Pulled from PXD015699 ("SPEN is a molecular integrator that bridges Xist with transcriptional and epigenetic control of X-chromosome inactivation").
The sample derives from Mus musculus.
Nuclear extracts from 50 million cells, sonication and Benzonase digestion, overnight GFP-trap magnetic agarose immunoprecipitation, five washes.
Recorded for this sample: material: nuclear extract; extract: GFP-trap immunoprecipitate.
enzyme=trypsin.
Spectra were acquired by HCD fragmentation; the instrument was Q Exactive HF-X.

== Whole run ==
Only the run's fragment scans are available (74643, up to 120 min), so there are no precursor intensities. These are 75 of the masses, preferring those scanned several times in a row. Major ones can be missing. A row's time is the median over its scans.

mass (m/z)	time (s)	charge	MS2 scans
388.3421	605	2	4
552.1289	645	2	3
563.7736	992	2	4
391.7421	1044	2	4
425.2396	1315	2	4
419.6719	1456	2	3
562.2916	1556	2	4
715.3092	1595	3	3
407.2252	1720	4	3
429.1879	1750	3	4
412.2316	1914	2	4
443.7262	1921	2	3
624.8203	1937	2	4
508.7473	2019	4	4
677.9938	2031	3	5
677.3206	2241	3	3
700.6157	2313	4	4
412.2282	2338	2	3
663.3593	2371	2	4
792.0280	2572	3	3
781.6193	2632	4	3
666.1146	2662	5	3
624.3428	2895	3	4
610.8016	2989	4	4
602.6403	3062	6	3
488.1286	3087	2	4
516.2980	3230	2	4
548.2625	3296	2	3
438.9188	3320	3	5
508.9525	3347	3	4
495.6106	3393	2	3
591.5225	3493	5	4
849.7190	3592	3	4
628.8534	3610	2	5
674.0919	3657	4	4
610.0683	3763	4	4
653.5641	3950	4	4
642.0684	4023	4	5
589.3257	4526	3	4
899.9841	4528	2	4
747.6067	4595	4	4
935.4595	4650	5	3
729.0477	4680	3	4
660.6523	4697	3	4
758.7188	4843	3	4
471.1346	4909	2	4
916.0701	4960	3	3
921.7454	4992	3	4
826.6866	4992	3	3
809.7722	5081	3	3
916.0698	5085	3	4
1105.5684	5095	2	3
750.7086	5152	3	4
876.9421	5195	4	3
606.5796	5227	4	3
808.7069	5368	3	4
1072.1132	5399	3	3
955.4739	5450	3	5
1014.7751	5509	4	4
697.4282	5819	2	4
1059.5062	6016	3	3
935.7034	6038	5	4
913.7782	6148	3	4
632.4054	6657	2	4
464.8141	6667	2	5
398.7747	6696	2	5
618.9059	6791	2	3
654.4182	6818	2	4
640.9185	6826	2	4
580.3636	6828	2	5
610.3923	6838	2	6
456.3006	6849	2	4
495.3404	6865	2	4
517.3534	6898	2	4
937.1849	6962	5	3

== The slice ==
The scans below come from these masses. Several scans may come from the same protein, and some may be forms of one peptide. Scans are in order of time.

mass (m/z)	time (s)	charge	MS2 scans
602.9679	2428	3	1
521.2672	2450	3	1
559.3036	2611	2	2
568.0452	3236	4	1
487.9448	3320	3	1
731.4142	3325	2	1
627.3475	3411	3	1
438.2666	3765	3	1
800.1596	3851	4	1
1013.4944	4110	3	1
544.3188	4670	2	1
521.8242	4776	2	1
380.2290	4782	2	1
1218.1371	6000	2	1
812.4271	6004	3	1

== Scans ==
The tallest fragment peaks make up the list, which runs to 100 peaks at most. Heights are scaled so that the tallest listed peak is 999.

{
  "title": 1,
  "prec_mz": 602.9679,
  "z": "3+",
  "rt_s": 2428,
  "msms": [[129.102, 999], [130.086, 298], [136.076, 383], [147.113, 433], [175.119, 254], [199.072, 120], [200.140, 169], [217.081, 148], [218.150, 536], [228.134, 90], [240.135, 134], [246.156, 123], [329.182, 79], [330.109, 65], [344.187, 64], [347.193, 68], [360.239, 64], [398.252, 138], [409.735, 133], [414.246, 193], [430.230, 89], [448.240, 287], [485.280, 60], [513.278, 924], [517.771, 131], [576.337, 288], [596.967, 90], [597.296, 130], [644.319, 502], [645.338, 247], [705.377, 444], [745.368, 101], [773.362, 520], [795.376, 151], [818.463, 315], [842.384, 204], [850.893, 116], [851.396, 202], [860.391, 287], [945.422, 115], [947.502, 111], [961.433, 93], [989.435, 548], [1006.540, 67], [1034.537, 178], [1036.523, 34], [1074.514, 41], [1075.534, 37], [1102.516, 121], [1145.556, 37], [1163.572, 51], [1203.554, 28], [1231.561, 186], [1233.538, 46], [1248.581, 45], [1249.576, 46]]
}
Peptide call: RIQDMESELEKTEAK, probability 99%
Peaks accounted for:
147.113  y1
218.150  y2
347.193  y3
448.240  y4
576.337  y5
705.377  y6
818.463  y7
409.735  y7++
947.502  y8
1034.537  y9
517.771  y9++
1163.572  y10
398.252  b3
513.278  b4
644.319  b5
773.362  b6
860.391  b7
989.435  b8
1102.516  b9
1231.561  b10
795.376  b13++
129.102  y1-H2O
130.086  y1-NH3
200.140  y2-H2O
329.182  y3-H2O
430.230  y4-H2O
344.187  y6-H2O++
842.384  b7-H2O
485.280  a4
745.368  a6
596.967  p-H2O+++
597.296  p-NH3+++
199.072  int(ES-H2O)
217.081  int(ES)

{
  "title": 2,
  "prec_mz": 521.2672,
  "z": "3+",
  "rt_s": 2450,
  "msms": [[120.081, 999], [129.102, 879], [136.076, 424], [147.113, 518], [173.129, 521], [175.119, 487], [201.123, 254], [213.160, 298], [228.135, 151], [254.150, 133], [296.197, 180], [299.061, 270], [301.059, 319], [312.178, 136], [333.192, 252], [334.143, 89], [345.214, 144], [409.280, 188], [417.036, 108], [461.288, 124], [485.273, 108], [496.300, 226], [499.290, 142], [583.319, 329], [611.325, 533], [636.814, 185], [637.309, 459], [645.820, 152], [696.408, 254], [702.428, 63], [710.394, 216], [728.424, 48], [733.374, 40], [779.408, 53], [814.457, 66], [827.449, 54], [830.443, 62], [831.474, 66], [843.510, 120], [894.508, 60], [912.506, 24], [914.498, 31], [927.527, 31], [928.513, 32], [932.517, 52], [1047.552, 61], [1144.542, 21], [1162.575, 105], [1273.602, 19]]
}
Peptide call: ATVQDDTEQLKWK, probability 99%
Peaks accounted for:
147.113  y1
333.192  y2
461.288  y3
702.428  y5
831.474  y6
932.517  y7
1047.552  y8
1162.575  y9
645.820  y10++
129.102  y1-H2O
1273.602  y10-NH3
636.814  y10-H2O++
637.309  y10-NH3++
254.150  b3-H2O
499.290  int(EQLK)

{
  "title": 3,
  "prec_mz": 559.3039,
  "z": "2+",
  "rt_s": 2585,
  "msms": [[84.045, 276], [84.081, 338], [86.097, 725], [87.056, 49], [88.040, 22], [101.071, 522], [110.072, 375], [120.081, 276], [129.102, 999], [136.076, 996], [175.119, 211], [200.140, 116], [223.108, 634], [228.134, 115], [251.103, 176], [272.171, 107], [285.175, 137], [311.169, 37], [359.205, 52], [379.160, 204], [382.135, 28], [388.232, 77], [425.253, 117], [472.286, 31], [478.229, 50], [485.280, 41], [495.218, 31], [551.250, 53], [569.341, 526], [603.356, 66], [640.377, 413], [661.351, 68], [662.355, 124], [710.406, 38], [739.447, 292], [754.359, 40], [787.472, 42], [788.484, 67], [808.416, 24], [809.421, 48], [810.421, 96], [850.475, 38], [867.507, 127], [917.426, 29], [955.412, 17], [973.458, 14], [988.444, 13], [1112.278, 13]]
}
Peptide call: SYQVAPLSPR, probability 99%
Peaks accounted for:
175.119  y1
272.171  y2
359.205  y3
472.286  y4
569.341  y5
285.175  y5++
640.377  y6
739.447  y7
867.507  y8
251.103  b2
379.160  b3
478.229  b4
850.475  y8-NH3
425.253  y8-H2O++
223.108  a2
200.140  int(QV-CO)
228.134  int(QV)
84.045  imm(Q-NH3)
86.097  imm(L/I)
101.071  imm(Q)
136.076  imm(Y)

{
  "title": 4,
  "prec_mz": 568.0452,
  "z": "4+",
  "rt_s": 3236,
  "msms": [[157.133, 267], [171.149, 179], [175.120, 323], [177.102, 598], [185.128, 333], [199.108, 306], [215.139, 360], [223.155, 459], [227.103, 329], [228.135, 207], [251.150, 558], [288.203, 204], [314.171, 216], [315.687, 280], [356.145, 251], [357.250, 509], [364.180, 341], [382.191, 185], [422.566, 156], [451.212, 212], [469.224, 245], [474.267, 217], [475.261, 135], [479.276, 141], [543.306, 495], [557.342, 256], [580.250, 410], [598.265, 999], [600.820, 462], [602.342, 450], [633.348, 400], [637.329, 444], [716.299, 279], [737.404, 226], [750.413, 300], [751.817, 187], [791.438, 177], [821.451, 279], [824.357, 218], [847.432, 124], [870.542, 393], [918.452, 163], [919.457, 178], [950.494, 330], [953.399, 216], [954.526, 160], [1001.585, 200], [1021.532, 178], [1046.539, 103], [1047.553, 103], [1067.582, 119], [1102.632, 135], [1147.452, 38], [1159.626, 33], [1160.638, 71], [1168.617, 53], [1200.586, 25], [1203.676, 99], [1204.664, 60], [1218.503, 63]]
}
Peptide call: HIMSEPEEITTMSGQKLPLK, probability 99%
Peaks accounted for:
357.250  y3
870.542  y8
1001.585  y9
1102.632  y10
1203.676  y11
602.342  y11++
251.150  b2
382.191  b3
469.224  b4
598.265  b5
824.357  b7
953.399  b8
543.306  y10-NH3++
364.180  b3-H2O
451.212  b4-H2O
580.250  b5-H2O
223.155  a2
356.145  int(EPE)

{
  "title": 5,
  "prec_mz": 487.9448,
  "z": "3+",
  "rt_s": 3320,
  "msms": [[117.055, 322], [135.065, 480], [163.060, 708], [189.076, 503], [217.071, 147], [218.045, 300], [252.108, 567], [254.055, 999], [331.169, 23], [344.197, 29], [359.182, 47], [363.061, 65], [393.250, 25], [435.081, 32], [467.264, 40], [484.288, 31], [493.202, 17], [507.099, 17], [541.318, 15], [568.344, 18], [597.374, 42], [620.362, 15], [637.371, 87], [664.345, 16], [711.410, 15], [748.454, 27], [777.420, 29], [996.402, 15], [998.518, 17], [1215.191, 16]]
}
Peptide call: KQININNPFVFK, probability 90%
Peaks accounted for:
393.250  y3
637.371  y5
484.288  b4
597.374  b5
711.410  b6
467.264  b4-NH3

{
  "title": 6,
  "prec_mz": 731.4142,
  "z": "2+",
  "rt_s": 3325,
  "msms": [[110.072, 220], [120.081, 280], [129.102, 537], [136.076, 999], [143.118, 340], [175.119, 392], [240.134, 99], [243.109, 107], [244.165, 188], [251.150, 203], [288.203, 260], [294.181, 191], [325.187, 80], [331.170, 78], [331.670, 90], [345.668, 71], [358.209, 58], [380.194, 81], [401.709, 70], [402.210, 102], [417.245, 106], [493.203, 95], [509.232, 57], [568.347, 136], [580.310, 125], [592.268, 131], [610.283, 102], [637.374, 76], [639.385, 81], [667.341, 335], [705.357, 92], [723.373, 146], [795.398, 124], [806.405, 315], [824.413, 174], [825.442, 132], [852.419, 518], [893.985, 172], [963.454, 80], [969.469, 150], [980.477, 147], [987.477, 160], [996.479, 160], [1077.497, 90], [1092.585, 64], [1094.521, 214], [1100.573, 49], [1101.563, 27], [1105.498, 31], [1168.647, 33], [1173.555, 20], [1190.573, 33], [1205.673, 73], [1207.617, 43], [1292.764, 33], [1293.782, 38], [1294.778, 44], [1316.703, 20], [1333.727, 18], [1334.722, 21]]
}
Peptide call: KQININNPFVFK, probability 90%
Peaks accounted for:
294.181  y2
637.374  y5
1092.585  y9
1205.673  y10
1333.727  y11
1168.647  b10
129.102  y1-H2O
1316.703  y11-NH3
240.134  b2-NH3
120.081  imm(F)
1334.722  y11 isotope

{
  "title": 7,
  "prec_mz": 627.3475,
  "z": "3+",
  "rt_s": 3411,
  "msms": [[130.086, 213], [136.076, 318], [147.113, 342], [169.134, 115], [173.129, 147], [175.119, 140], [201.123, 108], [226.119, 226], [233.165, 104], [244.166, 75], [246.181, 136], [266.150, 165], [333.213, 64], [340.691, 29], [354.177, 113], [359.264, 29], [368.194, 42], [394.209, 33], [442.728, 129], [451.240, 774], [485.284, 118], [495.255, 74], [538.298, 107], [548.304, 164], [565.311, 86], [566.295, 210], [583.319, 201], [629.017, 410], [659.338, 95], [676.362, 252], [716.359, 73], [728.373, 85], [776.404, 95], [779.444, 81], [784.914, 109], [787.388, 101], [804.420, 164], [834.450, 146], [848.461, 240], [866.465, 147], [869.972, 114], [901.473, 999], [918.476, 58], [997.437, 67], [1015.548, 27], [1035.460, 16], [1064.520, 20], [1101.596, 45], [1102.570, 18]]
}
Peptide call: LGLGGNAPVSIPQQSQSVK, probability 99%
Peaks accounted for:
147.113  y1
246.181  y2
333.213  y3
548.304  y5
676.362  y6
804.420  y7
901.473  y8
451.240  y8++
1101.596  y10
583.319  b7
779.444  b9
866.465  b10
130.086  y1-NH3
659.338  y6-NH3
787.388  y7-NH3
442.728  y8-NH3++
495.255  b6-NH3
565.311  b7-H2O
566.295  b7-NH3
848.461  b10-H2O
173.129  int(SI-CO)
201.123  int(SI)
226.119  int(PQ)
354.177  int(PQQ)

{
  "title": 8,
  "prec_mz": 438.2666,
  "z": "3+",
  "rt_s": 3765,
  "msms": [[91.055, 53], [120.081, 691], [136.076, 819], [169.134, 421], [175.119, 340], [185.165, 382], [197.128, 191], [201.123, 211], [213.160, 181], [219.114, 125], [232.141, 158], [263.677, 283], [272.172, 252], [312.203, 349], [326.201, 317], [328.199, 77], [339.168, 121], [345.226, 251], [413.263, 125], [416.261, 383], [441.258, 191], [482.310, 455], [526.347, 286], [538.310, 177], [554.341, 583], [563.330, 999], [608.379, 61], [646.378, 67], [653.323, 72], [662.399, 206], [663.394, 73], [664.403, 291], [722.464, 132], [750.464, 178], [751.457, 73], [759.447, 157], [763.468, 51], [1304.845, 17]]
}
Peptide call: GGRGLIPVFALGR, probability 99%
Peaks accounted for:
175.119  y1
232.141  y2
345.226  y3
416.261  y4
563.330  y5
662.399  y6
759.447  y7
441.258  b5
554.341  b6
326.201  b7++
750.464  b8
328.199  y3-NH3
413.263  a5
526.347  a6
722.464  a8
169.134  int(PV-CO)
197.128  int(PV)
219.114  int(FA)
120.081  imm(F)

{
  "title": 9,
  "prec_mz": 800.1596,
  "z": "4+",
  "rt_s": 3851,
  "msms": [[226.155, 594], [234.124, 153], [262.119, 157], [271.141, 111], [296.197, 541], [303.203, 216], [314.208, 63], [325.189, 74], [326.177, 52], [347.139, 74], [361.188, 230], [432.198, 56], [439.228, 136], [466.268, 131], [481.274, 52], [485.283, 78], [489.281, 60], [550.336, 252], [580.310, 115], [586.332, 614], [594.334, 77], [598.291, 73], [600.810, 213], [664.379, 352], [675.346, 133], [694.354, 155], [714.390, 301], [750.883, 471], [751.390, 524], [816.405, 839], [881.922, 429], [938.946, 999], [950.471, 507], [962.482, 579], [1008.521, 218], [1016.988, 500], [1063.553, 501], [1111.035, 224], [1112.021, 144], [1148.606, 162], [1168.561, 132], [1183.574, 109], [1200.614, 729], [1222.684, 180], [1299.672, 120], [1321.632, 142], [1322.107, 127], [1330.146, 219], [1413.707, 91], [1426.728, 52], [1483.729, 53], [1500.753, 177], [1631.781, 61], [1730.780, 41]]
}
Peptide call: LSIPKPNLNSTGVNMMSNVHLQQNNYGVK, probability 99%
Peaks accounted for:
303.203  y3
466.268  y4
580.310  y5
694.354  y6
950.471  y8
1063.553  y9
1200.614  y10
600.810  y10++
1299.672  y11
1500.753  y13
750.883  y13++
1631.781  y14
816.405  y14++
881.922  y15++
938.946  y16++
1016.988  y18++
1111.035  y20++
1330.146  y24++
314.208  b3
1222.684  b12
1483.729  y13-NH3
1321.632  y24-NH3++
296.197  b3-H2O
226.155  int(PK)
271.141  int(GVN)
325.189  int(PNL)
439.228  int(PNLN)
550.336  int(PKPNL)
664.379  int(PKPNLN)
751.390  y13++ isotope

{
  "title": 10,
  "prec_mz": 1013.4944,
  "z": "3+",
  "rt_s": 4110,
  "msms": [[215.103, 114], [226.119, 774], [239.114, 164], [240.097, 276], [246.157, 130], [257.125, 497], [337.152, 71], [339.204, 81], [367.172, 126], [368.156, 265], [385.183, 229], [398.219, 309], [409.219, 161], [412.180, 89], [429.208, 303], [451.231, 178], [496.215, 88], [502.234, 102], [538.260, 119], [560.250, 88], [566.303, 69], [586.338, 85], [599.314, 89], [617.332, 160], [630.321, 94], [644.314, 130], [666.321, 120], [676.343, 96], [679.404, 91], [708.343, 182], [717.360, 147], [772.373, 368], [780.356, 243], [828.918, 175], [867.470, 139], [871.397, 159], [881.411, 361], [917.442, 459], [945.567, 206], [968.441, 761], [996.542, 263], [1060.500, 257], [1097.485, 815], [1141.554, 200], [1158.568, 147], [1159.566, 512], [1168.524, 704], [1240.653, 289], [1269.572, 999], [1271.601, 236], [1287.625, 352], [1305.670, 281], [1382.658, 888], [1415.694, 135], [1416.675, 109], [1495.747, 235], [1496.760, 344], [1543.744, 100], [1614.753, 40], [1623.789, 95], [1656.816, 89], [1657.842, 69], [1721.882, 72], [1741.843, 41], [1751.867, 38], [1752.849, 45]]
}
Peptide call: VAMAEKSVEDVQQQILTAESTNQEYAR, probability 99%
Peaks accounted for:
246.157  y2
409.219  y3
538.260  y4
666.321  y5
780.356  y6
881.411  y7
968.441  y8
1097.485  y9
1168.524  y10
1269.572  y11
1382.658  y12
1495.747  y13
1623.789  y14
1751.867  y15
502.234  b5
630.321  b6
717.360  b7
1060.500  b10
1159.566  b11
1287.625  b12
644.314  b12++
1415.694  b13
708.343  b13++
1543.744  b14
772.373  b14++
1656.816  b15
828.918  b15++
1141.554  b11-H2O
215.103  int(DV)
257.125  int(QQ)
385.183  int(QQQ)
1496.760  y13 isotope

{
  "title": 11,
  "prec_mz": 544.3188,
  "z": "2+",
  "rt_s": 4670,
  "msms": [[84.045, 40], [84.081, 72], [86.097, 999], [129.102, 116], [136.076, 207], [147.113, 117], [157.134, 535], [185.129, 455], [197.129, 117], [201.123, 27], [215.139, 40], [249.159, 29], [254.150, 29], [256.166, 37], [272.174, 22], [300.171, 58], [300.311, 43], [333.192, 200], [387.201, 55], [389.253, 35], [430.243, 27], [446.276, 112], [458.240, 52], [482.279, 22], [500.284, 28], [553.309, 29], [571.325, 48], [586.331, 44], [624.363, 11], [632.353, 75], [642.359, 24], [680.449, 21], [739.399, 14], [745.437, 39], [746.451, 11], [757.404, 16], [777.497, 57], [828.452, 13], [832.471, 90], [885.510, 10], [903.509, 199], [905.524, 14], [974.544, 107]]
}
Peptide call: LAASLWLWK, probability 99%
Peaks accounted for:
147.113  y1
333.192  y2
446.276  y3
632.353  y4
745.437  y5
832.471  y6
903.509  y7
974.544  y8
185.129  b2
256.166  b3
642.359  b6
129.102  y1-H2O
157.134  a2
201.123  int(SL)
272.174  int(LW-CO)
300.171  int(LW)
387.201  int(SLW)
458.240  int(ASLW)
500.284  int(SLWL)
84.081  imm(K-NH3)
86.097  imm(L/I)

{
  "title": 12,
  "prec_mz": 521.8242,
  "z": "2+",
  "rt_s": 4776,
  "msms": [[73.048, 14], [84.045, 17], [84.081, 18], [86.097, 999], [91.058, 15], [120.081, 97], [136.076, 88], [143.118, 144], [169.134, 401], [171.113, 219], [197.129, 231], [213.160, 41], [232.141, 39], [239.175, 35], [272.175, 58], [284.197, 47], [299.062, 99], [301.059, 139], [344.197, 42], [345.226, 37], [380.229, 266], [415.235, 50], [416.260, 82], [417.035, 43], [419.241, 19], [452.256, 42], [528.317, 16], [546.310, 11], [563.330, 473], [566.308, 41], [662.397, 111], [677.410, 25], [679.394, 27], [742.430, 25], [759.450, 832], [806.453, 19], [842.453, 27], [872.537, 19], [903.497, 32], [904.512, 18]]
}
Relative to scan 8, this peptide measures about 270.14 Da lighter. Shared peaks include scan 8's y2, y3, y4, y5, y6 and y7. Shifted by that mass: scan 8's b5 to 171.113 (b2 here), b6 to 284.197 (b3 here).
Peptide call: GLIPVFALGR, probability 99%
Peaks accounted for:
232.141  y2
345.226  y3
416.260  y4
563.330  y5
662.397  y6
759.450  y7
380.229  y7++
872.537  y8
171.113  b2
284.197  b3
546.310  y5-NH3
742.430  y7-NH3
143.118  a2
169.134  int(PV-CO)
197.129  int(PV)
344.197  int(PVF)
415.235  int(PVFA)
528.317  int(PVFAL)
86.097  imm(L/I)
120.081  imm(F)

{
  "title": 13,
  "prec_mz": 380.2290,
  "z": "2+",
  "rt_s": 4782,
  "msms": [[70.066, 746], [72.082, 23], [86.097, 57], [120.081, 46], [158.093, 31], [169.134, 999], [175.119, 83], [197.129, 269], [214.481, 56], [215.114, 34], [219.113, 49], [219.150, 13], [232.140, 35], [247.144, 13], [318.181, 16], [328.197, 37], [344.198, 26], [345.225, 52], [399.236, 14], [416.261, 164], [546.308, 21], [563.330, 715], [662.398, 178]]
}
Against scan 12, the neutral mass is about 283.19 Da lighter. Shared peaks include scan 12's y2, y3, y4, y5 and y6.
Peptide call: PVFALGR, probability 99%
Peaks accounted for:
175.119  y1
232.140  y2
345.225  y3
416.261  y4
563.330  y5
662.398  y6
197.129  b2
344.198  b3
158.093  y1-NH3
215.114  y2-NH3
328.197  y3-NH3
399.236  y4-NH3
546.308  y5-NH3
169.134  a2
219.113  int(FA)
219.150  int(VF-CO)
247.144  int(VF)
318.181  int(VFA)
70.066  imm(P)
72.082  imm(V)
86.097  imm(L/I)
120.081  imm(F)

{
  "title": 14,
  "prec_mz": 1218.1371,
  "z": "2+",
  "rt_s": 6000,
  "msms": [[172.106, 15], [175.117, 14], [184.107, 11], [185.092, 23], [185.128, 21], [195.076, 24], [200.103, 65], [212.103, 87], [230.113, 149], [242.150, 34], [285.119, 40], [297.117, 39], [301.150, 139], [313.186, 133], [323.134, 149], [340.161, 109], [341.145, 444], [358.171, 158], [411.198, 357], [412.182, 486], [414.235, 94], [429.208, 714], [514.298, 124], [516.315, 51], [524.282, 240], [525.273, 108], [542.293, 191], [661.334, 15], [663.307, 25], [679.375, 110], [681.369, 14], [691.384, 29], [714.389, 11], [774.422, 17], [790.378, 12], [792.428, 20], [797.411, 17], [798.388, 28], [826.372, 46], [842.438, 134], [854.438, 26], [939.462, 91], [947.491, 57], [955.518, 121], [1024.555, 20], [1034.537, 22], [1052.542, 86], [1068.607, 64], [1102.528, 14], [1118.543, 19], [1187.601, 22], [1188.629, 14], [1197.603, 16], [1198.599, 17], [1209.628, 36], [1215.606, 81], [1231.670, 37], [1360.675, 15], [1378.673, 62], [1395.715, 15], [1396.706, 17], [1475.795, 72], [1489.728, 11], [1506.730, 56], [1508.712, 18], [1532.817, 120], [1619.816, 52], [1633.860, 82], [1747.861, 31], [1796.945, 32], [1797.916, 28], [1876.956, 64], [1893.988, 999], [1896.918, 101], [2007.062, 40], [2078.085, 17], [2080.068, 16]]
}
Peptide call: QTQAIPYTGPFYLLYYQLQK, probability 99%
Peaks accounted for:
516.315  y4
679.375  y5
842.438  y6
955.518  y7
1068.607  y8
1231.670  y9
1475.795  y11
1532.817  y12
1633.860  y13
1893.988  y15
947.491  y15++
2007.062  y16
2078.085  y17
230.113  b2
358.171  b3
429.208  b4
542.293  b5
1876.956  y15-NH3
212.103  b2-H2O
340.161  b3-H2O
341.145  b3-NH3
411.198  b4-H2O
412.182  b4-NH3
524.282  b5-H2O
514.298  a5
1209.628  p-NH3++
172.106  int(QA-CO)
185.128  int(AI)
200.103  int(QA)
242.150  int(QL)
301.150  int(TQA)
313.186  int(QAI)
414.235  int(TQAI)

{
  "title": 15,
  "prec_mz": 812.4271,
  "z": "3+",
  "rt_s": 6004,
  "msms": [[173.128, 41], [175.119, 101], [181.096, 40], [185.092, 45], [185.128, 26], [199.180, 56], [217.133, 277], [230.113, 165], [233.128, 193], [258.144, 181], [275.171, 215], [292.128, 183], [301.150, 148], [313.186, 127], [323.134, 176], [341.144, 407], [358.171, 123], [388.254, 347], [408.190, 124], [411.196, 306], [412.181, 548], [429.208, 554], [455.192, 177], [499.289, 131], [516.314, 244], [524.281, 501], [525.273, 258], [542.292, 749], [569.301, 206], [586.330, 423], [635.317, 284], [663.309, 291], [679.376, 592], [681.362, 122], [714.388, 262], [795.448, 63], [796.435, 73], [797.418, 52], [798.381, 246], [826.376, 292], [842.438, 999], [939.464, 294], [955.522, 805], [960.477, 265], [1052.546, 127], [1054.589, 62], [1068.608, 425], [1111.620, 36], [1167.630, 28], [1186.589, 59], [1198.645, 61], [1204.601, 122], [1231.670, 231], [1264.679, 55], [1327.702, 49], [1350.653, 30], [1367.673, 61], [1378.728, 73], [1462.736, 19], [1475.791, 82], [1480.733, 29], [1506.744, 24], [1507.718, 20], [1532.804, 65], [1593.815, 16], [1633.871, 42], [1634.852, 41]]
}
Same neutral mass as scan 14, in a different charge state and at about the same time. Recurring here: scan 14's y5, y6, y7, y8, y9, y11, y12 and y13.
Peptide call: QTQAIPYTGPFYLLYYQLQK, probability 99%
Peaks accounted for:
275.171  y2
388.254  y3
516.314  y4
679.376  y5
842.438  y6
955.522  y7
1068.608  y8
1231.670  y9
1378.728  y10
1475.791  y11
1532.804  y12
1633.871  y13
230.113  b2
358.171  b3
429.208  b4
542.292  b5
960.477  b9
1204.601  b11
1480.733  b13
1593.815  b14
258.144  y2-NH3
499.289  y4-NH3
681.362  y10-NH3++
341.144  b3-NH3
411.196  b4-H2O
412.181  b4-NH3
524.281  b5-H2O
1186.589  b11-H2O
1462.736  b13-H2O
185.128  int(AI)
292.128  int(YQ)
301.150  int(TQA)
313.186  int(QAI)
408.190  int(PFY)
455.192  int(YYQ)
663.309  int(PYTGPF)
797.418  int(PFYLLY)

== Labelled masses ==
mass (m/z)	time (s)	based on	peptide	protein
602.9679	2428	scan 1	RIQDMESELEKTEAK	Hmmr
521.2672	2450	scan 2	ATVQDDTEQLKWK	Adnp
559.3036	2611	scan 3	SYQVAPLSPR	Dlgap5
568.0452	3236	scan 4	HIMSEPEEITTMSGQKLPLK	Cpsf3
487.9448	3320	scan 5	KQININNPFVFK	Cpsf3
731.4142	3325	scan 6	KQININNPFVFK	Cpsf3
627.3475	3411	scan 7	LGLGGNAPVSIPQQSQSVK	Adnp
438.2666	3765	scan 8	GGRGLIPVFALGR	Cpsf3
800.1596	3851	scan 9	LSIPKPNLNSTGVNMMSNVHLQQNNYGVK	Adnp
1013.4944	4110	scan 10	VAMAEKSVEDVQQQILTAESTNQEYAR	Hmmr
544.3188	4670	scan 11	LAASLWLWK	Adnp
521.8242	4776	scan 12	GLIPVFALGR	Cpsf3
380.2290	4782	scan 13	PVFALGR	Cpsf3 (or a close relative)
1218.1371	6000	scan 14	QTQAIPYTGPFYLLYYQLQK	Cpsf3
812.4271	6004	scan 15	QTQAIPYTGPFYLLYYQLQK	Cpsf3

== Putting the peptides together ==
- Scans 1 and 10: 2 peptides of Hyaluronan mediated motility receptor (Hmmr, Q00547). These scans cover residues 105-119 and 568-594 of its 794 residues.
- Scans 2, 7, 9 and 11: 4 peptides of Activity-dependent neuroprotector homeobox protein (Adnp, Q9Z103). These scans cover residues 307-335, 349-367, 788-796 and 1023-1035 of its 1108 residues.
- Scans 4, 5, 6, 8, 12, 13, 14 and 15: 6 peptides of Cleavage and polyadenylation specificity factor subunit 3 (Cpsf3, Q9QXK7). These scans cover residues 233-245, 295-306, 366-385 and 513-532 of its 684 residues. 1 of the peptides could also come from a close relative.